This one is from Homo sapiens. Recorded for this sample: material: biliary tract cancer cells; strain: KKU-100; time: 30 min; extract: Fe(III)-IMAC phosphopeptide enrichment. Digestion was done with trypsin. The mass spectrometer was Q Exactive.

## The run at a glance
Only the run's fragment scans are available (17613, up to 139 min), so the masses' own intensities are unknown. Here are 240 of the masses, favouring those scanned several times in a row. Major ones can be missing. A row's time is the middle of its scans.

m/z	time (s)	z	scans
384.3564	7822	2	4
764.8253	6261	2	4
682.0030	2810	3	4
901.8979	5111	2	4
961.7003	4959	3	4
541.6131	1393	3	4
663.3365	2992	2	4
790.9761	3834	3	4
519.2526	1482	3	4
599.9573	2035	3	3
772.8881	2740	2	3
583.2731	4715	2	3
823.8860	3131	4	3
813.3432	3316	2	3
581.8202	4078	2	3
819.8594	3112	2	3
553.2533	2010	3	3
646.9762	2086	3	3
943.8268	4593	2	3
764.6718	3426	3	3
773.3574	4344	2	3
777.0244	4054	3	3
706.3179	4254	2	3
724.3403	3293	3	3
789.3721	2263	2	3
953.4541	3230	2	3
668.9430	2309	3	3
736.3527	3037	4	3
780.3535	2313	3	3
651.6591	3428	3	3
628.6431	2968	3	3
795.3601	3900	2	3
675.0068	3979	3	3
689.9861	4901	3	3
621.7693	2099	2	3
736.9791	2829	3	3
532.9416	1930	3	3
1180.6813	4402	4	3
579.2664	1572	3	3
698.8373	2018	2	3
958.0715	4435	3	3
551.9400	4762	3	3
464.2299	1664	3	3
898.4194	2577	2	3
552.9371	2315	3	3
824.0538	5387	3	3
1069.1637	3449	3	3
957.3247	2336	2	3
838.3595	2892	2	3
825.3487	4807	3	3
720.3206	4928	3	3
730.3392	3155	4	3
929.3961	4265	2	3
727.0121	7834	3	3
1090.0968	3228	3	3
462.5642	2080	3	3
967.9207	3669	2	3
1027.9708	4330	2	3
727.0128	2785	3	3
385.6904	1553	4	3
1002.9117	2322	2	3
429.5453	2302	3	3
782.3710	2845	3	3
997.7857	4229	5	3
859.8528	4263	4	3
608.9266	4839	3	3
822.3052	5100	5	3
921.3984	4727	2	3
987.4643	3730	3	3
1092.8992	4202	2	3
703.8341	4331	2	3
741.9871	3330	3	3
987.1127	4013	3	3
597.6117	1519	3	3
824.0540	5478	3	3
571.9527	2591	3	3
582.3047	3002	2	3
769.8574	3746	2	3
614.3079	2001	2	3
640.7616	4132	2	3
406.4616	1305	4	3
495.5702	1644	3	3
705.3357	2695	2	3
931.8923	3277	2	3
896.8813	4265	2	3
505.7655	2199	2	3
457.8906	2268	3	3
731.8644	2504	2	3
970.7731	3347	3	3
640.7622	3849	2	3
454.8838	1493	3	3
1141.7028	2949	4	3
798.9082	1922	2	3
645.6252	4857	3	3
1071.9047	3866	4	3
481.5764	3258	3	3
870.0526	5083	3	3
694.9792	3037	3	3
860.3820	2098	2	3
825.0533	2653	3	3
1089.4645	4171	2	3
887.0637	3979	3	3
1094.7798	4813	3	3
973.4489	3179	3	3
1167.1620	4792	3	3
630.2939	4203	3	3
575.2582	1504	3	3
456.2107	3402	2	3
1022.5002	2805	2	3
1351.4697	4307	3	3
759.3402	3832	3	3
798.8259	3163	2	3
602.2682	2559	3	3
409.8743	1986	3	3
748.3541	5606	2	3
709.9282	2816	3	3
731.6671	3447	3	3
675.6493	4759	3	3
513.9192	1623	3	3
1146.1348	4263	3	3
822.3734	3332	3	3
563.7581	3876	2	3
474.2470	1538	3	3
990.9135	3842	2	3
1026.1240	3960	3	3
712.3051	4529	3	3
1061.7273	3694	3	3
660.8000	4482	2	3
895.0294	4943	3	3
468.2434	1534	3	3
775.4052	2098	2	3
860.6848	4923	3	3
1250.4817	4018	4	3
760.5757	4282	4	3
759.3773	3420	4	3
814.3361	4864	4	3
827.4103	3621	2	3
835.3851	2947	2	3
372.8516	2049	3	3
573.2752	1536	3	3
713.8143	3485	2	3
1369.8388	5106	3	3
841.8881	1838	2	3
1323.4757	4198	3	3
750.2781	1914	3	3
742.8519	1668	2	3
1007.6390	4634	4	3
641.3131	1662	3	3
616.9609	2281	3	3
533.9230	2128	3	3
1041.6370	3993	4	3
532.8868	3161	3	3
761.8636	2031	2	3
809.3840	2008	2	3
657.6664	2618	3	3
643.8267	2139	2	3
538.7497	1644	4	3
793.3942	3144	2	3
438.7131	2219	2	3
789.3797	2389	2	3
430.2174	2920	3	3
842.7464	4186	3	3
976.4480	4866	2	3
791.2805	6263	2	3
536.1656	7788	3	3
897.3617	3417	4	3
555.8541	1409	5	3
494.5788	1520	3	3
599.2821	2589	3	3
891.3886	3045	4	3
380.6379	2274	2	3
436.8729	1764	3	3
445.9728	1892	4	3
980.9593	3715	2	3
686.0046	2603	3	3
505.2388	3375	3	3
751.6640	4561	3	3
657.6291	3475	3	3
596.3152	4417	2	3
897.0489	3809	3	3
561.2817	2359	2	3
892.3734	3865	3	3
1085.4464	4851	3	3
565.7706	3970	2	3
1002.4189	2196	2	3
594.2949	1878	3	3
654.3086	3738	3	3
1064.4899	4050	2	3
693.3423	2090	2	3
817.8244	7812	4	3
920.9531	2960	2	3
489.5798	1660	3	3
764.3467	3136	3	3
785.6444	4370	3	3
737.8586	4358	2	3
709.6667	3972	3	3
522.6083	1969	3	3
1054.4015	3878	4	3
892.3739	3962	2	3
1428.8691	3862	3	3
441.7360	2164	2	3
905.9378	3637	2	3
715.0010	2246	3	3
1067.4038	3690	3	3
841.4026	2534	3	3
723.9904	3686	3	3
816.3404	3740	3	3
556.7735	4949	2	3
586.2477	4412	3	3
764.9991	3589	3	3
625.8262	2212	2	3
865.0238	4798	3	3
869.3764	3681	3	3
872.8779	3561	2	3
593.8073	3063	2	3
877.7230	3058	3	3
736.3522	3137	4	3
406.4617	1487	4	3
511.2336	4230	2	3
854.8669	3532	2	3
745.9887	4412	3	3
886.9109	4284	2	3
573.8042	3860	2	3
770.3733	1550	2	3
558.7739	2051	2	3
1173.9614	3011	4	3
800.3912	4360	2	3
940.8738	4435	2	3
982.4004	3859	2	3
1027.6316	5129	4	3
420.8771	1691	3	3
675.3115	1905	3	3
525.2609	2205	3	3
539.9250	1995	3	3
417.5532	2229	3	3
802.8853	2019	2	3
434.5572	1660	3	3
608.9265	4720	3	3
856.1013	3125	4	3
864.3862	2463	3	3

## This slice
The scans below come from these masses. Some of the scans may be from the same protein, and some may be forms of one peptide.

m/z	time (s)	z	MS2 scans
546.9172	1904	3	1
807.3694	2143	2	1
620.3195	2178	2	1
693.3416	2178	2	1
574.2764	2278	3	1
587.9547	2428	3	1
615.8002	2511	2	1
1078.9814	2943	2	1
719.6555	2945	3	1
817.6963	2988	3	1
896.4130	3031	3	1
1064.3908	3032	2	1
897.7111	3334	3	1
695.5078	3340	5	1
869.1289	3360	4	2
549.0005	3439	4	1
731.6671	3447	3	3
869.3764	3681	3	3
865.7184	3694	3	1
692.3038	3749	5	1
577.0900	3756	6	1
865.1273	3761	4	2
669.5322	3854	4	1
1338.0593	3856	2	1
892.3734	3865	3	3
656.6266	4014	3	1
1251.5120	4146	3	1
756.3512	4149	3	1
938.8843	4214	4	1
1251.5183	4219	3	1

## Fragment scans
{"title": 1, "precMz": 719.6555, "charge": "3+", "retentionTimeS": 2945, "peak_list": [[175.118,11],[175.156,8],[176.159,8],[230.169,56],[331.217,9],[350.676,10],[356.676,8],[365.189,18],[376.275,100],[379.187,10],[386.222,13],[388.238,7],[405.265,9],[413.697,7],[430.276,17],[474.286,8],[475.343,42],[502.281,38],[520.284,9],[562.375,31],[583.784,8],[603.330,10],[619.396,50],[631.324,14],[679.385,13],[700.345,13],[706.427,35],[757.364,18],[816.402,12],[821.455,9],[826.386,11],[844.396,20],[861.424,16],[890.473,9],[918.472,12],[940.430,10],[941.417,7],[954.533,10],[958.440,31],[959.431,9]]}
Annotated peaks: 376.275 y1+, 475.343 y2+, 562.375 y3+, 619.396 y4+, 706.427 y5+, 821.455 y6+, 331.217 b1+, 388.238 b2+, 502.281 b3+, 631.324 b4+, 890.473 y7-H3PO4+, 700.345 b5-H3PO4+, 757.364 b6-H3PO4+, 844.396 b7-H3PO4+, 958.440 b8-H3PO4+, 474.286 a3+, 603.330 a4+, 230.169 cleaved tag
Suggested sequence: (+229.16)-TGNES(+79.97)GSNLS(+79.97)DSGSVK(+229.16) (prob. 0.98)

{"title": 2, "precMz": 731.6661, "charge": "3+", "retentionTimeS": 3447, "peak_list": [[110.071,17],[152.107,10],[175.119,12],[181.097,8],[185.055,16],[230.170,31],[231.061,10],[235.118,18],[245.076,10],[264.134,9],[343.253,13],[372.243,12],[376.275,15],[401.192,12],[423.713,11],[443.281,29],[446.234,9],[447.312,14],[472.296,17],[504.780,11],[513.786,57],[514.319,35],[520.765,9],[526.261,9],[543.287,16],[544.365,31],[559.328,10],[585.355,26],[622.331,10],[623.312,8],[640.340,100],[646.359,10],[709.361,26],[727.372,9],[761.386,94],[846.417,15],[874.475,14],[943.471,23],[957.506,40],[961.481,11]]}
Annotated peaks: 175.119 y1+, 446.234 y4+, 543.287 y5+, 640.340 y6+, 343.253 b1+, 472.296 b2+, 559.328 b3+, 646.359 b4+, 761.386 b5+, 874.475 b6+, 526.261 y5-NH3+, 622.331 y6-H2O+, 623.312 y6-NH3+, 709.361 y7-H3PO4+, 846.417 y8-H3PO4+, 423.713 y8-H3PO4++, 943.471 y9-H3PO4+, 520.765 y10-H3PO4++, 957.506 b7-H3PO4+, 235.118 internal PH, 110.071 immonium H, 230.170 cleaved tag
Suggested sequence: (+229.16)-LESSDLT(+79.97)PPHS(+79.97)PPPSSR (prob. 0.99)

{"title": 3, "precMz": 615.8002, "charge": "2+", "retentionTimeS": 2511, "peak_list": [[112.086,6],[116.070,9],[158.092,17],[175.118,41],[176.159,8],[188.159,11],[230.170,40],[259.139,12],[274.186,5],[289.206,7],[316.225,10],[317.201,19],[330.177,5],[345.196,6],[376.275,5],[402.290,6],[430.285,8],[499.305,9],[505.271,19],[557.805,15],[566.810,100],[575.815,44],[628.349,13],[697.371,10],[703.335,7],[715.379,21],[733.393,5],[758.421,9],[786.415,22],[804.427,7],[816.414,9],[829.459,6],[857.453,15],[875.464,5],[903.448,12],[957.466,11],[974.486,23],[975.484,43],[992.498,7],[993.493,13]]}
Annotated peaks: 175.118 y1+, 505.271 y5+, 317.201 b1+, 430.285 b2+, 158.092 y1-NH3+, 259.139 y2-NH3+, 330.177 y3-NH3+, 703.335 y7-H3PO4+, 816.414 y8-H3PO4+, 499.305 b3-H3PO4+, 628.349 b4-H3PO4+, 715.379 b5-H3PO4+, 786.415 b6-H3PO4+, 857.453 b7-H3PO4+, 289.206 a1+, 402.290 a2+, 566.810 p-H3PO4++, 112.086 immonium R-NH3, 230.170 cleaved tag
Suggested sequence: (+229.16)-SLS(+79.97)ESAATR (prob. 0.98)

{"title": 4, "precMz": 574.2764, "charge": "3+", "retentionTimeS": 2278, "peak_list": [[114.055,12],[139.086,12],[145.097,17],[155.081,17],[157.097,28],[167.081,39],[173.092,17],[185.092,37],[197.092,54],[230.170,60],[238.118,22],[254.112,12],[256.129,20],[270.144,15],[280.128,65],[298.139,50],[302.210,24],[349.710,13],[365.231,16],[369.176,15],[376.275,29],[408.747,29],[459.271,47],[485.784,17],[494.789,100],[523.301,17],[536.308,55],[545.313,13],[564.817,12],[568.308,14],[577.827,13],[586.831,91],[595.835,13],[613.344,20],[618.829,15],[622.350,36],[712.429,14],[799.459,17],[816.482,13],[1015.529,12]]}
Annotated peaks: 376.275 y1+, 302.210 y3++, 1015.529 y7+, 114.055 b1+, 365.231 y5-H3PO4++, 816.482 y6-H3PO4+, 408.747 y6-H3PO4++, 459.271 y7-H3PO4++, 494.789 y8-H3PO4++, 568.308 y9-H3PO4++, 618.829 y10-H3PO4++, 197.092 b2-H2O+, 298.139 b3-H2O+, 369.176 b4-H2O+, 230.170 cleaved tag
Suggested sequence: (+42.01)-ATTATM(+15.99)ATSGS(+79.97)ARK(+229.16) (prob. 0.90); (+42.01)-ATTATM(+15.99)ATS(+79.97)GSARK(+229.16) (prob. 0.05)

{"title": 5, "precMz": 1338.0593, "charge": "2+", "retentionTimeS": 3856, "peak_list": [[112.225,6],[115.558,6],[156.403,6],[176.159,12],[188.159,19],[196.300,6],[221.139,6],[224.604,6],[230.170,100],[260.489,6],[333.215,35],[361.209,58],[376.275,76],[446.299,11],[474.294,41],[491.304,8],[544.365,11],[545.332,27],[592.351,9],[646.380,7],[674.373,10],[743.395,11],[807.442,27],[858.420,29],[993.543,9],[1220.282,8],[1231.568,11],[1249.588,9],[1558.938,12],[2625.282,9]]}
Annotated peaks: 376.275 y1+, 491.304 y2+, 592.351 y3+, 807.442 y5+, 993.543 y7+, 361.209 b1+, 474.294 b2+, 545.332 b3+, 674.373 b4+, 743.395 b5-H3PO4+, 858.420 b6-H3PO4+, 333.215 a1+, 446.299 a2+, 646.380 a4+, 230.170 cleaved tag
Suggested sequence: (+229.16)-MLAES(+79.97)DES(+79.97)GDEESVSQTDK(+229.16) (prob. 0.90); (+229.16)-MLAES(+79.97)DESGDEES(+79.97)VSQTDK(+229.16) (prob. 0.05)

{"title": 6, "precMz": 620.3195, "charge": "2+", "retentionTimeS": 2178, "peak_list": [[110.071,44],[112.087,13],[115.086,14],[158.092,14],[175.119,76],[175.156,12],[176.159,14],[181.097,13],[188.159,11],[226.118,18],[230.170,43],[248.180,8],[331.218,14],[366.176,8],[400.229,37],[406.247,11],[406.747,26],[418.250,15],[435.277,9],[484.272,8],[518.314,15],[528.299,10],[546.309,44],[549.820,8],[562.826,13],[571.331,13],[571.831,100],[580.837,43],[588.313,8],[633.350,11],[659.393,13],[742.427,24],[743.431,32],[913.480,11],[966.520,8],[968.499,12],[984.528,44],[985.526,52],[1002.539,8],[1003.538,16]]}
Annotated peaks: 175.119 y1+, 400.229 y3+, 331.218 b1+, 418.250 b2+, 546.309 b3+, 659.393 b4+, 158.092 y1-NH3+, 528.299 b3-H2O+, 742.427 b5-H3PO4+, 518.314 a3+, 571.331 p-H3PO4++, 112.087 immonium R-NH3, 230.170 cleaved tag
Suggested sequence: (+229.16)-TSQLT(+79.97)PQR (prob. 0.99)

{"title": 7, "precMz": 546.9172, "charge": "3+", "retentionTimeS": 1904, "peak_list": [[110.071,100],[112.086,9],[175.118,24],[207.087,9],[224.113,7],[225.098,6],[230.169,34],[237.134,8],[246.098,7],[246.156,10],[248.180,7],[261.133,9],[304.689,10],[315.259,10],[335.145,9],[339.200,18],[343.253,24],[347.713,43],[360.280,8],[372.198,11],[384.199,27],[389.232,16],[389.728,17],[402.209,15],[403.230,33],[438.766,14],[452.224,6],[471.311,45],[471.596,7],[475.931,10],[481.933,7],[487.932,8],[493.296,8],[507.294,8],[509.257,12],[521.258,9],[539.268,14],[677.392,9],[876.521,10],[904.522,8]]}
Annotated peaks: 175.118 y1+, 246.156 y2+, 343.253 b1+, 471.311 b2+, 304.689 b3++, 402.209 y4-H3PO4+, 539.268 y5-H3PO4+, 677.392 b4-H3PO4+, 339.200 b4-H3PO4++, 403.230 b5-H3PO4++, 904.522 b6-H3PO4+, 315.259 a1+, 237.134 internal VH, 110.071 immonium H, 112.086 immonium R-NH3, 230.169 cleaved tag
Suggested sequence: (+229.16)-LQHS(+79.97)QVHS(+79.97)SAR (prob. 0.50); (+229.16)-LQHS(+79.97)QVHSS(+79.97)AR (prob. 0.45)

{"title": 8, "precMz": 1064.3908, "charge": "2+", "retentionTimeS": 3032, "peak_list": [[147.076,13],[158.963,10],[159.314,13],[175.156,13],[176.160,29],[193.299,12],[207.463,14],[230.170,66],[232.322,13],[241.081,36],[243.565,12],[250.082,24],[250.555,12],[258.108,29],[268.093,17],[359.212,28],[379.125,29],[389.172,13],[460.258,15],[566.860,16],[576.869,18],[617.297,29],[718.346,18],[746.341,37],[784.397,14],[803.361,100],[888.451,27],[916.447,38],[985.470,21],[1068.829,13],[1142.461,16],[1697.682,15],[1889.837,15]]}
Annotated peaks: 147.076 y1+, 359.212 b1+, 617.297 b3+, 746.341 b4+, 803.361 b5+, 916.447 b6+, 258.108 y2-H2O+, 985.470 b7-H3PO4+, 460.258 a2+, 718.346 a4+, 888.451 a6+, 230.170 cleaved tag
Suggested sequence: (+229.16)-EEEEGIS(+79.97)QES(+79.97)SEEEQ (prob. 0.35); (+229.16)-EEEEGIS(+79.97)QESS(+79.97)EEEQ (prob. 0.35); (+229.16)-EEEEGISQES(+79.97)S(+79.97)EEEQ (prob. 0.25)

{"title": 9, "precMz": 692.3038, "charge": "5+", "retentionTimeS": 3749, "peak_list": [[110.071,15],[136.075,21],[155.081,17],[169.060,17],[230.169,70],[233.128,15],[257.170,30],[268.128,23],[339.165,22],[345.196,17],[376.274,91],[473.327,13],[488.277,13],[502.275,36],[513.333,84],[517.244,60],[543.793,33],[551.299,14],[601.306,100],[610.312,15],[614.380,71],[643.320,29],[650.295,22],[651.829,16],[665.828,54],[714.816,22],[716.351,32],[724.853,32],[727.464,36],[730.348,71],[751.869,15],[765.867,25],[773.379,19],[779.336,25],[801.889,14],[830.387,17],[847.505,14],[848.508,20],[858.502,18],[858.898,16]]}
Annotated peaks: 376.274 y1+, 513.333 y2+, 257.170 y2++, 614.380 y3+, 727.464 y4+, 858.502 y5+, 551.299 y7++, 345.196 b1+, 517.244 b3+, 502.275 b5++, 650.295 b7++, 714.816 b8++, 779.336 b9++, 643.320 y9-H3PO4++, 724.853 y10-H3PO4++, 773.379 y11-H3PO4++, 801.889 y12-H3PO4++, 543.793 b6-H3PO4++, 601.306 b7-H3PO4++, 665.828 b8-H3PO4++, 730.348 b9-H3PO4++, 765.867 b10-H3PO4++, 830.387 b11-H3PO4++, 858.898 b12-H3PO4++, 155.081 internal GP, 110.071 immonium H, 136.075 immonium Y, 230.169 cleaved tag
Suggested sequence: (+229.16)-DGDEK(+229.16)T(+79.97)DEEAEGPYS(+79.97)DNEMLTHK(+229.16) (prob. 0.99)

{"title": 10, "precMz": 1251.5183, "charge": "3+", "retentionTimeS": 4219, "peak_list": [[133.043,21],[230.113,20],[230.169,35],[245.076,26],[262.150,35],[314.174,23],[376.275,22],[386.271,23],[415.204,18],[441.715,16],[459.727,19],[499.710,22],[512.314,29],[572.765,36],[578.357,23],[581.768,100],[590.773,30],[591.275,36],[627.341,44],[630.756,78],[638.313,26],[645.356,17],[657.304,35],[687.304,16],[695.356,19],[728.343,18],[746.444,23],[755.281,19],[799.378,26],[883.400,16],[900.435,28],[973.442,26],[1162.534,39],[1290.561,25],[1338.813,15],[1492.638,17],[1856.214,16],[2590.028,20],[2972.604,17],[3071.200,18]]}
Annotated peaks: 755.281 y7+, 386.271 b1+, 499.710 b7++, 630.756 b9++, 687.304 b10++, 415.204 y4-H3PO4+, 657.304 y7-H3PO4+, 728.343 y8-H3PO4+, 799.378 y9-H3PO4+, 973.442 y11-H3PO4+, 1290.561 y14-H3PO4+, 2590.028 y25-H2O+, 512.314 b3-H3PO4+, 627.341 b4-H3PO4+, 314.174 b4-H3PO4++, 900.435 b7-H3PO4+, 1162.534 b9-H3PO4+, 581.768 b9-H3PO4++, 638.313 b10-H3PO4++, 230.113 internal TQ, 133.043 immonium C(cam), 230.169 cleaved tag
Suggested sequence: (+229.16)-RGS(+79.97)DASDFDLLETQSAC(+57.02)SDTSESSAAGGQGNS(+79.97)R (prob. 0.85)

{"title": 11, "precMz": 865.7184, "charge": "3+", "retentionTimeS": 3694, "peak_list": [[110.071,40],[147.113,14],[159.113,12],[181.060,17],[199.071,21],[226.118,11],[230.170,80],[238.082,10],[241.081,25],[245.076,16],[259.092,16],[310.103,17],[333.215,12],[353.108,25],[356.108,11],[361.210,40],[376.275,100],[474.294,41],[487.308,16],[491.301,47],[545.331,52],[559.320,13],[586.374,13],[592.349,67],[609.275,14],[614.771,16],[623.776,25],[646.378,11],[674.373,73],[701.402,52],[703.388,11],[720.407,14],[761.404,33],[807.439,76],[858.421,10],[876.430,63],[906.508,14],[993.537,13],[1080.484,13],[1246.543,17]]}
Against scan 5, the neutral mass is about 79.97 Da lighter. The peaks in common include scan 5's b2+, b3+, b4+, y1+, y2+, y3+, y5+ and y7+.
Annotated peaks: 376.275 y1+, 491.301 y2+, 592.349 y3+, 720.407 y4+, 807.439 y5+, 906.508 y6+, 993.537 y7+, 361.210 b1+, 474.294 b2+, 545.331 b3+, 674.373 b4+, 761.404 b5+, 876.430 b6+, 858.421 b6-H2O+, 1246.543 b10-H3PO4+, 333.215 a1+, 646.378 a4+, 241.081 internal EE-H2O, 245.076 internal DE, 259.092 internal EE, 230.170 cleaved tag
Suggested sequence: (+229.16)-MLAESDES(+79.97)GDEESVSQTDK(+229.16) (prob. 0.99)

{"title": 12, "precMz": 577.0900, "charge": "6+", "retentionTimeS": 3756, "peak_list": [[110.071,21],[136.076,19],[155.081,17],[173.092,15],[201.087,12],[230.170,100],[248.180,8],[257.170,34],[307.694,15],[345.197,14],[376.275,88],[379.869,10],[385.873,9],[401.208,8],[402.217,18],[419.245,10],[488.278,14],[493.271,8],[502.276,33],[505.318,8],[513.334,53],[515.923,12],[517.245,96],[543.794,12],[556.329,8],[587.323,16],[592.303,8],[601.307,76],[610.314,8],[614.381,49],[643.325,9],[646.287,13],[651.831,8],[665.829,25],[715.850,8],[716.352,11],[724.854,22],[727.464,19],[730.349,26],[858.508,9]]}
The same neutral mass as scan 9, in a different charge state and at about the same time. Shared peaks include that scan's b3+, b5++, y1+, y2+, y2++, y3+, y4+ and y5+.
Annotated peaks: 376.275 y1+, 513.334 y2+, 257.170 y2++, 614.381 y3+, 307.694 y3++, 727.464 y4+, 858.508 y5+, 345.197 b1+, 402.217 b2+, 517.245 b3+, 646.287 b4+, 502.276 b5++, 643.325 y9-H3PO4++, 724.854 y10-H3PO4++, 493.271 b5-H2O++, 543.794 b6-H3PO4++, 601.307 b7-H3PO4++, 665.829 b8-H3PO4++, 730.349 b9-H3PO4++, 155.081 internal GP, 173.092 internal EA-CO, 201.087 internal EA, 110.071 immonium H, 136.076 immonium Y, 230.170 cleaved tag
Suggested sequence: (+229.16)-DGDEK(+229.16)T(+79.97)DEEAEGPYS(+79.97)DNEMLTHK(+229.16) (prob. 0.95)

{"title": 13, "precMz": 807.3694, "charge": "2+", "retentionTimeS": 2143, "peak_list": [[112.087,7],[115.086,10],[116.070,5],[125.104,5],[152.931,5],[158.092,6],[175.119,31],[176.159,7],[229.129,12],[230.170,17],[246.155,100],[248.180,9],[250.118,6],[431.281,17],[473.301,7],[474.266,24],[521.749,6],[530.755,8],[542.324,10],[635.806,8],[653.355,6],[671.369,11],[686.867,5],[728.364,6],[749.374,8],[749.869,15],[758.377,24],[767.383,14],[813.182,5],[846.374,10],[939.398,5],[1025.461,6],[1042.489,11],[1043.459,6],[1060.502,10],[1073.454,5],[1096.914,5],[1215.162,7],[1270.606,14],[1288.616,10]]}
Annotated peaks: 175.119 y1+, 246.155 y2+, 474.266 y4+, 846.374 y7+, 473.301 b2+, 158.092 y1-NH3+, 229.129 y2-NH3+, 1043.459 y9-H3PO4+, 542.324 b3-H3PO4+, 1042.489 b7-H3PO4+, 521.749 b7-H3PO4++, 1270.606 b9-H3PO4+, 635.806 b9-H3PO4++, 758.377 p-H3PO4++, 112.087 immonium R-NH3, 230.170 cleaved tag
Suggested sequence: (+229.16)-SRS(+79.97)QPC(+57.02)DLDAR (prob. 0.98)

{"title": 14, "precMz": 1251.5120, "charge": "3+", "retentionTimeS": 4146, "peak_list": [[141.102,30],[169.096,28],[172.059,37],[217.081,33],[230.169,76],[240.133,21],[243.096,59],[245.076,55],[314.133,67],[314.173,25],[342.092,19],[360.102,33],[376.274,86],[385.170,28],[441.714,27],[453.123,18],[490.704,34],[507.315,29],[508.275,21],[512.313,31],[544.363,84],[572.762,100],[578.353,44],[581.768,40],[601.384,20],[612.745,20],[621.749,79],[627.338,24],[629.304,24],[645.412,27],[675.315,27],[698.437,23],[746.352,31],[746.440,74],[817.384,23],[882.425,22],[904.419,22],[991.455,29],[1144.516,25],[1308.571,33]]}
Annotated peaks: 675.315 y7+, 746.352 y8+, 817.384 y9+, 904.419 y10+, 991.455 y11+, 1308.571 y14+, 512.313 b3-H3PO4+, 627.338 b4-H3PO4+, 314.173 b4-H3PO4++, 490.704 b7-H3PO4++, 621.749 b9-H3PO4++, 230.169 cleaved tag
Suggested sequence: (+229.16)-RGS(+79.97)DAS(+79.97)DFDLLETQSAC(+57.02)SDTSESSAAGGQGNSR (prob. 0.65); (+229.16)-RGS(+79.97)DASDFDLLETQSAC(+57.02)S(+79.97)DTSESSAAGGQGNSR (prob. 0.10); (+229.16)-RGS(+79.97)DASDFDLLETQS(+79.97)AC(+57.02)SDTSESSAAGGQGNSR (prob. 0.10); (+229.16)-RGS(+79.97)DASDFDLLET(+79.97)QSAC(+57.02)SDTSESSAAGGQGNSR (prob. 0.05)

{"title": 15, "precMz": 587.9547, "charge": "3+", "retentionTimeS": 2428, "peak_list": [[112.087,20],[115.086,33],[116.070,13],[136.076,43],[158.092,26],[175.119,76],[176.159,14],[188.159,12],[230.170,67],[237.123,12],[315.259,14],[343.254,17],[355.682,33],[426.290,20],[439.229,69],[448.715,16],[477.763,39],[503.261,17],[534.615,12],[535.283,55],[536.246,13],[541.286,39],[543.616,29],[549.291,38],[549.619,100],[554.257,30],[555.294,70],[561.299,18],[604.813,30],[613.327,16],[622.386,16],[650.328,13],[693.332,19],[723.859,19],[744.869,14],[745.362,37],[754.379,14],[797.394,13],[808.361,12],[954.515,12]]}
Annotated peaks: 175.119 y1+, 439.229 y3+, 554.257 y4+, 355.682 y5++, 448.715 y7++, 343.254 b1+, 158.092 y1-NH3+, 536.246 y4-H2O+, 693.332 y5-NH3+, 808.361 y6-NH3+, 426.290 b2-H3PO4+, 954.515 b7-H3PO4+, 477.763 b7-H3PO4++, 613.327 b9-H3PO4++, 315.259 a1+, 555.294 p-H3PO4+++, 112.087 immonium R-NH3, 136.076 immonium Y, 230.170 cleaved tag
Suggested sequence: (+229.16)-LT(+79.97)RGEADRDTYR (prob. 0.99)

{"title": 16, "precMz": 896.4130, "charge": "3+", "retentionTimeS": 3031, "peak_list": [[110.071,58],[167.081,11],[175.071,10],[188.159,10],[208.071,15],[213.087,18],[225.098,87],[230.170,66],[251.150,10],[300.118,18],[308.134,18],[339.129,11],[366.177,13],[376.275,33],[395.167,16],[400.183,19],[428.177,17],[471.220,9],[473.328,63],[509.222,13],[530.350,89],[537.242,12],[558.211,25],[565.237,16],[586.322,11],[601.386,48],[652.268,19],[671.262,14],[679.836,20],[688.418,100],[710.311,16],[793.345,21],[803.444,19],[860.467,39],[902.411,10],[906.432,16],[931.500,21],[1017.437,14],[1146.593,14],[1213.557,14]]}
Annotated peaks: no ion series assigned
Suggested sequence: no peptide assigned

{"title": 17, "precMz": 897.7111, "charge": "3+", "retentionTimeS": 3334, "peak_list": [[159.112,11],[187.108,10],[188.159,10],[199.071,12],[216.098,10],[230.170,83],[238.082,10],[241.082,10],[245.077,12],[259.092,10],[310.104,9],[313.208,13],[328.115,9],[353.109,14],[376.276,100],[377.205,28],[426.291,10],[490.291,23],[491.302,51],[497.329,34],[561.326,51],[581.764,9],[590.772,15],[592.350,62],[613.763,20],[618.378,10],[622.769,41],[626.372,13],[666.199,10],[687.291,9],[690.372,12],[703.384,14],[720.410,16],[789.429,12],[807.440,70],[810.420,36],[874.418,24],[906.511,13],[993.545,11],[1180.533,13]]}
Against scan 5, the neutral mass is about 16.01 Da heavier. Shared peaks include scan 5's y1+, y2+, y3+, y5+ and y7+. Moved by the same mass: scan 5's b2+ to 490.291, b3+ to 561.326, b4+ to 690.372.
Annotated peaks: 376.276 y1+, 491.302 y2+, 592.350 y3+, 720.410 y4+, 807.440 y5+, 906.511 y6+, 993.545 y7+, 377.205 b1+, 490.291 b2+, 561.326 b3+, 690.372 b4+, 703.384 y4-NH3+, 789.429 y5-H2O+, 426.291 b2-CH4SO+, 497.329 b3-CH4SO+, 626.372 b4-CH4SO+, 874.418 b6-H3PO4+, 159.112 internal SV-CO, 187.108 internal SV, 216.098 internal SQ, 241.082 internal EE-H2O, 245.077 internal DE, 259.092 internal EE, 230.170 cleaved tag
Suggested sequence: (+229.16)-M(+15.99)LAES(+79.97)DES(+79.97)GDEESVSQTDK(+229.16) (prob. 0.85)

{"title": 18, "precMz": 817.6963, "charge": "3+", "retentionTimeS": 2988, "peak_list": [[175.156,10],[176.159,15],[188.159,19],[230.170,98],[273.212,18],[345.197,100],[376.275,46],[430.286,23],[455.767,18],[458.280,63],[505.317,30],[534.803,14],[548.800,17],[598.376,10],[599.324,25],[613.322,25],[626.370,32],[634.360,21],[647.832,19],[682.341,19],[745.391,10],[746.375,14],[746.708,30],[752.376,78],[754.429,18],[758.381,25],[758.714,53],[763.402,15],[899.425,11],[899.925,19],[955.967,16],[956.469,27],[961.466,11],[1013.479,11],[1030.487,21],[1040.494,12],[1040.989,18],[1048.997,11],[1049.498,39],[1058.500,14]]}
Annotated peaks: 376.275 y1+, 505.317 y2+, 634.360 y3+, 763.402 y4+, 345.197 b1+, 458.280 b2+, 626.370 b4+, 754.429 b5+, 455.767 b6++, 548.800 b8++, 613.322 b9++, 745.391 y4-H2O+, 746.375 y4-NH3+, 961.466 y6-H3PO4+, 647.832 b10-H3PO4++, 430.286 a2+, 598.376 a4+, 230.170 cleaved tag
Suggested sequence: (+229.16)-DLPAQRGEES(+79.97)S(+79.97)EEEEK(+229.16) (prob. 0.99)

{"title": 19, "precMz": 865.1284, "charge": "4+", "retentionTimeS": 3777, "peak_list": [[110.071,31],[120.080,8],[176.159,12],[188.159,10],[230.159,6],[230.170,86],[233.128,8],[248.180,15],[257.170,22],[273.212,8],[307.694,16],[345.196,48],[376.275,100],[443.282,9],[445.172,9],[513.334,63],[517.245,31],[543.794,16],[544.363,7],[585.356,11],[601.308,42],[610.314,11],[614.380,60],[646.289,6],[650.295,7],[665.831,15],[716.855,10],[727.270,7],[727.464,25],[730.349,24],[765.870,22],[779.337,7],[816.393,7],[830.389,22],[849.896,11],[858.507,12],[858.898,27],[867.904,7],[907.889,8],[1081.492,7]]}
Same neutral mass as scan 9, in a different charge state and at about the same time. Shared peaks include scan 9's b7++, b9++, y1+, y2+, y2++, y3+, y4+ and y5+.
Annotated peaks: 376.275 y1+, 513.334 y2+, 257.170 y2++, 614.380 y3+, 307.694 y3++, 727.464 y4+, 858.507 y5+, 345.196 b1+, 517.245 b3+, 646.289 b4+, 650.295 b7++, 779.337 b9++, 907.889 b12++, 543.794 b6-H3PO4++, 601.308 b7-H3PO4++, 665.831 b8-H3PO4++, 730.349 b9-H3PO4++, 765.870 b10-H3PO4++, 830.389 b11-H3PO4++, 858.898 b12-H3PO4++, 110.071 immonium H, 230.170 cleaved tag
Suggested sequence: (+229.16)-DGDEK(+229.16)T(+79.97)DEEAEGPYS(+79.97)DNEMLTHK(+229.16) (prob. 0.55); (+229.16)-DGDEK(+229.16)T(+79.97)DEEAEGPY(+79.97)SDNEMLTHK(+229.16) (prob. 0.40)

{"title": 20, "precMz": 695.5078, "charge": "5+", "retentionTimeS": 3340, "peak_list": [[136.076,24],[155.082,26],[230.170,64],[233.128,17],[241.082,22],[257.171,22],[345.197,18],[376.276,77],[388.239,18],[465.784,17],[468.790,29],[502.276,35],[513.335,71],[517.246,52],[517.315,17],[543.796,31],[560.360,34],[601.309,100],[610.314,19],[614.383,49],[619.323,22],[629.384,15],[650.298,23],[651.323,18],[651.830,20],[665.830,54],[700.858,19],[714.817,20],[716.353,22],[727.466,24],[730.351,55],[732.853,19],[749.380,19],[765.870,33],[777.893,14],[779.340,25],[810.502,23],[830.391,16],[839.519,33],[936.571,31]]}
Against scan 12, this peptide measures about 16.01 Da heavier. The peaks in common include that scan's b1+, b3+, b5++, y1+, y2+, y2++, y3+ and y4+.
Annotated peaks: 376.276 y1+, 513.335 y2+, 257.171 y2++, 614.383 y3+, 727.466 y4+, 345.197 b1+, 517.246 b3+, 502.276 b5++, 650.298 b7++, 714.817 b8++, 779.340 b9++, 810.502 y5-CH4SO+, 651.323 y9-H3PO4++, 732.853 y10-H3PO4++, 543.796 b6-H3PO4++, 601.309 b7-H3PO4++, 665.830 b8-H3PO4++, 730.351 b9-H3PO4++, 765.870 b10-H3PO4++, 830.391 b11-H3PO4++, 155.082 internal GP, 136.076 immonium Y, 230.170 cleaved tag, 651.830 y9-H3PO4++ 13C
Suggested sequence: (+229.16)-DGDEK(+229.16)T(+79.97)DEEAEGPYS(+79.97)DNEM(+15.99)LTHK(+229.16) (prob. 0.95)

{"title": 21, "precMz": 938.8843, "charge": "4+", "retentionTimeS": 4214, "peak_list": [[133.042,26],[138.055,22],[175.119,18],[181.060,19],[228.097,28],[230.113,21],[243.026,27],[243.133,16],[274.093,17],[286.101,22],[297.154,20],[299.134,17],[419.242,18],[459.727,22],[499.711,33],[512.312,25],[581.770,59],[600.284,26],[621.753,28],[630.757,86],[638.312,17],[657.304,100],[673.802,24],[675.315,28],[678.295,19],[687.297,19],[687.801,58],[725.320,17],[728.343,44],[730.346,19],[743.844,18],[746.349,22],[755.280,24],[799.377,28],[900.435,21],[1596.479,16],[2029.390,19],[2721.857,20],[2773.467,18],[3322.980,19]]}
The same neutral mass as scan 10, at another charge and at about the same time. Recurring here: scan 10's b7++, b9++, b10++ and y7+.
Annotated peaks: 175.119 y1+, 755.280 y7+, 725.320 b4+, 499.711 b7++, 630.757 b9++, 687.297 b10++, 743.844 b11++, 600.284 y6-H3PO4+, 657.304 y7-H3PO4+, 728.343 y8-H3PO4+, 799.377 y9-H3PO4+, 512.312 b3-H3PO4+, 900.435 b7-H3PO4+, 581.770 b9-H3PO4++, 621.753 b9-H2O++, 638.312 b10-H3PO4++, 678.295 b10-H2O++, 230.113 internal TQ, 243.133 internal LE, 133.042 immonium C(cam)
Suggested sequence: (+229.16)-RGS(+79.97)DASDFDLLETQSAC(+57.02)SDTSESSAAGGQGNS(+79.97)R (prob. 0.80); (+229.16)-RGSDAS(+79.97)DFDLLETQSAC(+57.02)SDTSESSAAGGQGNS(+79.97)R (prob. 0.05)

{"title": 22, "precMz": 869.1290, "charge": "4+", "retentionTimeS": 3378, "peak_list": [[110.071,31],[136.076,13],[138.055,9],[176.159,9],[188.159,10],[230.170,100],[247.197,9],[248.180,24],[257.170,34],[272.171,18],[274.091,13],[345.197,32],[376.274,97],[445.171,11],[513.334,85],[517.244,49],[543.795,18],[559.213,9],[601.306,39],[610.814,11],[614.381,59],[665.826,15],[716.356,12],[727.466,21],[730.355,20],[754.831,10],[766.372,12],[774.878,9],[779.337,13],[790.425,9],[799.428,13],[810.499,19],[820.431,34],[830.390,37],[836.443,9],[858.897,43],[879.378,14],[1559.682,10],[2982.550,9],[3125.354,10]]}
The same neutral mass as scan 20, at another charge. Shared peaks include scan 20's b1+, b3+, b9++, y1+, y2+, y2++, y3+ and y4+.
Annotated peaks: 376.274 y1+, 513.334 y2+, 257.170 y2++, 614.381 y3+, 727.466 y4+, 345.197 b1+, 517.244 b3+, 779.337 b9++, 879.378 b11++, 810.499 y5-CH4SO+, 543.795 b6-H3PO4++, 601.306 b7-H3PO4++, 665.826 b8-H3PO4++, 730.355 b9-H3PO4++, 830.390 b11-H3PO4++, 858.897 b12-H3PO4++, 110.071 immonium H, 136.076 immonium Y, 230.170 cleaved tag
Suggested sequence: (+229.16)-DGDEK(+229.16)T(+79.97)DEEAEGPYS(+79.97)DNEM(+15.99)LTHK(+229.16) (prob. 0.70); (+229.16)-DGDEK(+229.16)T(+79.97)DEEAEGPY(+79.97)SDNEM(+15.99)LTHK(+229.16) (prob. 0.25)

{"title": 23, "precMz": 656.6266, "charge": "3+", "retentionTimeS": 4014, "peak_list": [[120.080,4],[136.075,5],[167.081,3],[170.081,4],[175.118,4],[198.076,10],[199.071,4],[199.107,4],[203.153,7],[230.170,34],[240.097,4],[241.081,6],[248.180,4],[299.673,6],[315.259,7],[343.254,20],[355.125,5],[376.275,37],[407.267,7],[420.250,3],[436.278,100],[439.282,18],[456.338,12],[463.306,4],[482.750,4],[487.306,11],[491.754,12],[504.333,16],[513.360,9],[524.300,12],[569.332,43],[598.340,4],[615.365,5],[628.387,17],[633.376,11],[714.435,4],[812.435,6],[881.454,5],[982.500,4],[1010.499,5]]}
Annotated peaks: 376.275 y1+, 504.333 y2+, 633.376 y3+, 343.254 b1+, 456.338 b2+, 513.360 b3+, 628.387 b4+, 487.306 y2-NH3+, 615.365 y3-H2O+, 812.435 b6-H3PO4+, 315.259 a1+, 230.170 cleaved tag
Suggested sequence: (+229.16)-LLGDS(+79.97)DS(+79.97)EEEQK(+229.16) (prob. 0.99)

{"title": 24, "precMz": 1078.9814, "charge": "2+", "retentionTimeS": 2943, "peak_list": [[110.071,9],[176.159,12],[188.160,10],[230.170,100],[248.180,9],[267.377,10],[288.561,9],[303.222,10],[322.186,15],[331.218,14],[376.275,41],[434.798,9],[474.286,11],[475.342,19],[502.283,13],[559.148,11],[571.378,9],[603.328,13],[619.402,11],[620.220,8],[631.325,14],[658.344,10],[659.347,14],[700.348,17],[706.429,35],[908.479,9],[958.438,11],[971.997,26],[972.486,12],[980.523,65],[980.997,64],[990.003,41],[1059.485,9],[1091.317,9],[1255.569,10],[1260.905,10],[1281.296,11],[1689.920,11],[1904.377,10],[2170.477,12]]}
Same neutral mass as scan 1, at another charge and at about the same time. Shared peaks include scan 1's b1+, b3+, b4+, y1+, y2+, y4+ and y5+.
Annotated peaks: 376.275 y1+, 475.342 y2+, 619.402 y4+, 706.429 y5+, 331.218 b1+, 502.283 b3+, 631.325 b4+, 700.348 b5-H3PO4+, 958.438 b8-H3PO4+, 303.222 a1+, 474.286 a3+, 603.328 a4+, 230.170 cleaved tag
Suggested sequence: (+229.16)-TGNES(+79.97)GSNLS(+79.97)DSGSVK(+229.16) (prob. 0.50); (+229.16)-TGNES(+79.97)GS(+79.97)NLSDSGSVK(+229.16) (prob. 0.35); (+229.16)-TGNESGS(+79.97)NLS(+79.97)DSGSVK(+229.16) (prob. 0.10)

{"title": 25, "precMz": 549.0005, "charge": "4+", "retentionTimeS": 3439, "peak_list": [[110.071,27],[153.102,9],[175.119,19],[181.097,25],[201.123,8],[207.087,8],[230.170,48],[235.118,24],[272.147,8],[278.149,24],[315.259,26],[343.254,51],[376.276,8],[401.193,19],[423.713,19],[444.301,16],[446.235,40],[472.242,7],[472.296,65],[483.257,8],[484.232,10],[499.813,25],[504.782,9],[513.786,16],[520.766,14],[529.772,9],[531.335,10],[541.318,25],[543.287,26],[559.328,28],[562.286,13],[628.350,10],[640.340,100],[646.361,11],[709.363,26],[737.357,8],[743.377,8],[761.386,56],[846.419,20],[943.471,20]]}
The same neutral mass as scan 2, at another charge and at about the same time. Shared peaks include scan 2's b2+, b3+, b4+, b5+, y1+, y4+, y5+ and y6+.
Annotated peaks: 175.119 y1+, 446.235 y4+, 543.287 y5+, 272.147 y5++, 640.340 y6+, 343.254 b1+, 472.296 b2+, 559.328 b3+, 646.361 b4+, 761.386 b5+, 709.363 y7-H3PO4+, 846.419 y8-H3PO4+, 423.713 y8-H3PO4++, 943.471 y9-H3PO4+, 472.242 y9-H3PO4++, 520.766 y10-H3PO4++, 541.318 b3-H2O+, 628.350 b4-H2O+, 743.377 b5-H2O+, 315.259 a1+, 444.301 a2+, 531.335 a3+, 235.118 internal PH, 110.071 immonium H, 230.170 cleaved tag
Suggested sequence: (+229.16)-LESSDLT(+79.97)PPHS(+79.97)PPPSSR (prob. 0.99)

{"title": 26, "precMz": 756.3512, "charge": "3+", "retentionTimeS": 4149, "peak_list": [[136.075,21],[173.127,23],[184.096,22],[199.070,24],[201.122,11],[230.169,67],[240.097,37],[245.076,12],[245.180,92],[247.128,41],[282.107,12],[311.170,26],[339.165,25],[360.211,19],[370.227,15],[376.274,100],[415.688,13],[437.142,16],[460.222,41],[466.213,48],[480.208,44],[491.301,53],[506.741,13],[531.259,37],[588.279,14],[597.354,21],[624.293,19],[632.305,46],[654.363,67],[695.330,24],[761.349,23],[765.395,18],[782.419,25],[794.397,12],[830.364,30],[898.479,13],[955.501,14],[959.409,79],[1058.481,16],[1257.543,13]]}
Annotated peaks: 376.274 y1+, 491.301 y2+, 654.363 y3+, 782.419 y4+, 460.222 b2+, 531.259 b3+, 632.305 b4+, 761.349 b5+, 765.395 y4-NH3+, 830.364 b6-H3PO4+, 959.409 b7-H3PO4+, 1058.481 b8-H3PO4+, 173.127 internal SL-CO, 201.122 internal SL, 136.075 immonium Y, 230.169 cleaved tag
Suggested sequence: (+229.16)-DDATES(+79.97)EVESLQYDK(+229.16) (prob. 0.99)

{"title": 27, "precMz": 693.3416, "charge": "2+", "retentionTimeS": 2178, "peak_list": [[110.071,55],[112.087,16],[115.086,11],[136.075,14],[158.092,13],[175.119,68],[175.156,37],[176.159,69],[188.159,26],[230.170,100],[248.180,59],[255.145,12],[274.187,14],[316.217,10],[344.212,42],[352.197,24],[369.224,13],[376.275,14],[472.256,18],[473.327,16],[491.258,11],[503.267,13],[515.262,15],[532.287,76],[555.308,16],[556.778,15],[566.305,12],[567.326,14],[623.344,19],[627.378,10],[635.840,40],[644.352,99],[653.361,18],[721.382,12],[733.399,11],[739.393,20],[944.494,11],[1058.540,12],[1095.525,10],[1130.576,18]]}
Annotated peaks: 175.119 y1+, 369.224 y3+, 567.326 y5+, 344.212 b1+, 555.308 b3+, 158.092 y1-NH3+, 255.145 y2-NH3+, 352.197 y3-NH3+, 733.399 y7-H3PO4+, 944.494 y9-H3PO4+, 721.382 b5-H3PO4+, 316.217 a1+, 644.352 p-H3PO4++, 112.087 immonium R-NH3, 230.170 cleaved tag
Suggested sequence: (+229.16)-NPNPS(+79.97)PTPPR (prob. 0.70); (+229.16)-NPNPSPT(+79.97)PPR (prob. 0.25)

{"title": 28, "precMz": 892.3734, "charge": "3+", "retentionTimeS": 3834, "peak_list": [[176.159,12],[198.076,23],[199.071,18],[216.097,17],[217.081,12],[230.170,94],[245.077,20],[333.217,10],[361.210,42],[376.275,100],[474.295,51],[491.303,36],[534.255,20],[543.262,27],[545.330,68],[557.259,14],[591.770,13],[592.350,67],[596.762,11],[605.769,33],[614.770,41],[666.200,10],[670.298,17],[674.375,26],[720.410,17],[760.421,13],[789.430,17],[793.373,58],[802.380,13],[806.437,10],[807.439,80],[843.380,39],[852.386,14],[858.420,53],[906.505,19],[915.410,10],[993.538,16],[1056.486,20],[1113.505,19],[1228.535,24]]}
Same neutral mass as scan 5, at another charge and at about the same time. The peaks in common include scan 5's b2+, b3+, b4+, y1+, y2+, y3+, y5+ and y7+.
Annotated peaks: 376.275 y1+, 491.303 y2+, 592.350 y3+, 720.410 y4+, 807.439 y5+, 906.505 y6+, 993.538 y7+, 361.210 b1+, 474.295 b2+, 545.330 b3+, 674.375 b4+, 789.430 y5-H2O+, 858.420 b6-H3PO4+, 333.217 a1+, 199.071 internal ES-H2O, 216.097 internal SQ, 217.081 internal ES, 245.077 internal DE, 230.170 cleaved tag
Suggested sequence: (+229.16)-MLAES(+79.97)DES(+79.97)GDEESVSQTDK(+229.16) (prob. 0.98)

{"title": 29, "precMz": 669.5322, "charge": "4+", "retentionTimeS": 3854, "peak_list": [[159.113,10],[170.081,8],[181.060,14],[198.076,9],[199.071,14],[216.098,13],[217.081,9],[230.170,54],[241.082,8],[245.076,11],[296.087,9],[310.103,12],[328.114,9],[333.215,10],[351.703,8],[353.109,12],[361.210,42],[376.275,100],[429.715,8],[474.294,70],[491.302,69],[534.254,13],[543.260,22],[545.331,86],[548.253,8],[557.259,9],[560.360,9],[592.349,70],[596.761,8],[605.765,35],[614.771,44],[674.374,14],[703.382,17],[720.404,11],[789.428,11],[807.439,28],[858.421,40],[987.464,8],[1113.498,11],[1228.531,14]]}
Annotated peaks: 376.275 y1+, 491.302 y2+, 592.349 y3+, 720.404 y4+, 807.439 y5+, 361.210 b1+, 474.294 b2+, 545.331 b3+, 674.374 b4+, 703.382 y4-NH3+, 351.703 y4-H2O++, 789.428 y5-H2O+, 858.421 b6-H3PO4+, 987.464 b7-H3PO4+, 333.215 a1+, 199.071 internal ES-H2O, 216.098 internal SQ, 217.081 internal ES, 245.076 internal DE, 230.170 cleaved tag
Suggested sequence: (+229.16)-MLAES(+79.97)DESGDEES(+79.97)VSQTDK(+229.16) (prob. 0.50); (+229.16)-MLAES(+79.97)DES(+79.97)GDEESVSQTDK(+229.16) (prob. 0.50)

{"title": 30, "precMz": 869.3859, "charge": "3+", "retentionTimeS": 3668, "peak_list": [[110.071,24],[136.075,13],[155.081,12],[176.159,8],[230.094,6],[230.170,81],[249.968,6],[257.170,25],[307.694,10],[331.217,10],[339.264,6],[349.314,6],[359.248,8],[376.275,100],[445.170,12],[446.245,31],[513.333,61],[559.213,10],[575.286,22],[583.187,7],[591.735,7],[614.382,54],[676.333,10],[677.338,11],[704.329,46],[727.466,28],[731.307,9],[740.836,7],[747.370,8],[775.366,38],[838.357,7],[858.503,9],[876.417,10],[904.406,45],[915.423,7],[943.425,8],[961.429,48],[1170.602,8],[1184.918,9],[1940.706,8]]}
Annotated peaks: 376.275 y1+, 513.333 y2+, 257.170 y2++, 614.382 y3+, 307.694 y3++, 727.466 y4+, 858.503 y5+, 331.217 b1+, 446.245 b2+, 575.286 b3+, 704.329 b4+, 775.366 b5+, 904.406 b6+, 961.429 b7+, 359.248 y1-NH3+, 943.425 b7-H2O+, 676.333 a4+, 747.370 a5+, 876.417 a6+, 155.081 internal GP, 110.071 immonium H, 136.075 immonium Y, 230.170 cleaved tag, 677.338 a4+ 13C
Suggested sequence: (+229.16)-TDEEAEGPYS(+79.97)DNEMLTHK(+229.16) picked at isotope +2 (prob. 0.55); (+229.16)-TDEEAEGPY(+79.97)SDN(+0.98)EMLTHK(+229.16) picked at isotope +1 (prob. 0.25); (+229.16)-TDEEAEGPY(+79.97)SDNEMLTHK(+229.16) picked at isotope +2 (prob. 0.15)

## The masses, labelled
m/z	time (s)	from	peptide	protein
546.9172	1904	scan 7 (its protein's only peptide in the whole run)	(+229.16)-LQHS(+79.97)QVHS(+79.97)SAR (site uncertain)	SPRY2 (rests on one peptide)
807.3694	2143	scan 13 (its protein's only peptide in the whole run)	(+229.16)-SRS(+79.97)QPC(+57.02)DLDAR	FAM53C (rests on one peptide)
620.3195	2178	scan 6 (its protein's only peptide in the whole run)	(+229.16)-TSQLT(+79.97)PQR	IFT46 (rests on one peptide)
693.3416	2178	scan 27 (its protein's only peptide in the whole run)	(+229.16)-NPNPS(+79.97)PTPPR (site uncertain)	KAT2B (rests on one peptide)
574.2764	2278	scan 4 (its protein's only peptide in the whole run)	(+42.01)-ATTATM(+15.99)ATSGS(+79.97)ARK(+229.16) (site uncertain)	EIF4A3 (rests on one peptide)
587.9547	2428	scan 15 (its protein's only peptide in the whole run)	(+229.16)-LT(+79.97)RGEADRDTYR	RPS10 (rests on one peptide)
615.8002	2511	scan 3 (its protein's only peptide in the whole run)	(+229.16)-SLS(+79.97)ESAATR	RGS12 (rests on one peptide)
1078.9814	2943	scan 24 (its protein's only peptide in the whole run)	(+229.16)-TGNES(+79.97)GSNLS(+79.97)DSGSVK(+229.16) (site uncertain)	CLIP2 (rests on one peptide)
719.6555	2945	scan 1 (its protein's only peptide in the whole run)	(+229.16)-TGNES(+79.97)GSNLS(+79.97)DSGSVK(+229.16)	CLIP2 (rests on one peptide)
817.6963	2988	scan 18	(+229.16)-DLPAQRGEES(+79.97)S(+79.97)EEEEK(+229.16)	HIRIP3
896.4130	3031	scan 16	unlabelled	-
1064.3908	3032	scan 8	(+229.16)-EEEEGIS(+79.97)QES(+79.97)SEEEQ (site uncertain)	HMGA1
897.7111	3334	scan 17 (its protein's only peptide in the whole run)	(+229.16)-M(+15.99)LAES(+79.97)DES(+79.97)GDEESVSQTDK(+229.16)	OSBP (rests on one peptide)
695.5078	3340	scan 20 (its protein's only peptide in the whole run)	(+229.16)-DGDEK(+229.16)T(+79.97)DEEAEGPYS(+79.97)DNEM(+15.99)LTHK(+229.16)	REEP3 (rests on one peptide)
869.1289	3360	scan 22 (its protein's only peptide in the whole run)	(+229.16)-DGDEK(+229.16)T(+79.97)DEEAEGPYS(+79.97)DNEM(+15.99)LTHK(+229.16) (site uncertain)	REEP3 (rests on one peptide)
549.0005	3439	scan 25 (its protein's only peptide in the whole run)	(+229.16)-LESSDLT(+79.97)PPHS(+79.97)PPPSSR	PLEKHG2 (rests on one peptide)
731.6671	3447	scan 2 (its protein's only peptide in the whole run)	(+229.16)-LESSDLT(+79.97)PPHS(+79.97)PPPSSR	PLEKHG2 (rests on one peptide)
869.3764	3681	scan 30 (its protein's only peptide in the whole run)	(+229.16)-TDEEAEGPYS(+79.97)DNEMLTHK(+229.16) picked at isotope +2 (modification uncertain)	REEP3 (rests on one peptide)
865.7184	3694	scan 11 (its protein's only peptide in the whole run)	(+229.16)-MLAESDES(+79.97)GDEESVSQTDK(+229.16)	OSBP (rests on one peptide)
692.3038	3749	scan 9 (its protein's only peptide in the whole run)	(+229.16)-DGDEK(+229.16)T(+79.97)DEEAEGPYS(+79.97)DNEMLTHK(+229.16)	REEP3 (rests on one peptide)
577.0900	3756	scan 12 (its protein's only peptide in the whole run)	(+229.16)-DGDEK(+229.16)T(+79.97)DEEAEGPYS(+79.97)DNEMLTHK(+229.16)	REEP3 (rests on one peptide)
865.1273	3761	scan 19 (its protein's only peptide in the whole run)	(+229.16)-DGDEK(+229.16)T(+79.97)DEEAEGPYS(+79.97)DNEMLTHK(+229.16) (site uncertain)	REEP3 (rests on one peptide)
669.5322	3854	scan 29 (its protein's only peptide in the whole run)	(+229.16)-MLAES(+79.97)DESGDEES(+79.97)VSQTDK(+229.16) (site uncertain)	OSBP (rests on one peptide)
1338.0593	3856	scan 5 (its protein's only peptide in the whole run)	(+229.16)-MLAES(+79.97)DES(+79.97)GDEESVSQTDK(+229.16) (site uncertain)	OSBP (rests on one peptide)
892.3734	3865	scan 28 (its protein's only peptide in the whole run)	(+229.16)-MLAES(+79.97)DES(+79.97)GDEESVSQTDK(+229.16)	OSBP (rests on one peptide)
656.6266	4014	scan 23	(+229.16)-LLGDS(+79.97)DS(+79.97)EEEQK(+229.16)	HIRIP3
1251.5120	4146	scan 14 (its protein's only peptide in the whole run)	(+229.16)-RGS(+79.97)DAS(+79.97)DFDLLETQSAC(+57.02)SDTSESSAAGGQGNSR (site uncertain)	MACF1 (rests on one peptide)
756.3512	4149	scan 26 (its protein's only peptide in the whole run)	(+229.16)-DDATES(+79.97)EVESLQYDK(+229.16)	CEP120 (rests on one peptide)
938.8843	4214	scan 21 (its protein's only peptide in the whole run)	(+229.16)-RGS(+79.97)DASDFDLLETQSAC(+57.02)SDTSESSAAGGQGNS(+79.97)R (site uncertain)	MACF1 (rests on one peptide)
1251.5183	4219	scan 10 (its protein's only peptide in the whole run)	(+229.16)-RGS(+79.97)DASDFDLLETQSAC(+57.02)SDTSESSAAGGQGNS(+79.97)R	MACF1 (rests on one peptide)

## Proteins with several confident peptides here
- Scans 9, 12, 19, 20, 22 and 30: 2 peptides of Receptor expression-enhancing protein 3 (REEP3, Q6NUK4). These scans cover residues 196-218 of its 255 residues.
- Scans 18 and 23: 2 peptides of HIRA-interacting protein 3 (HIRIP3, Q9BW71). These scans cover residues 150-165 and 285-296 of its 556 residues.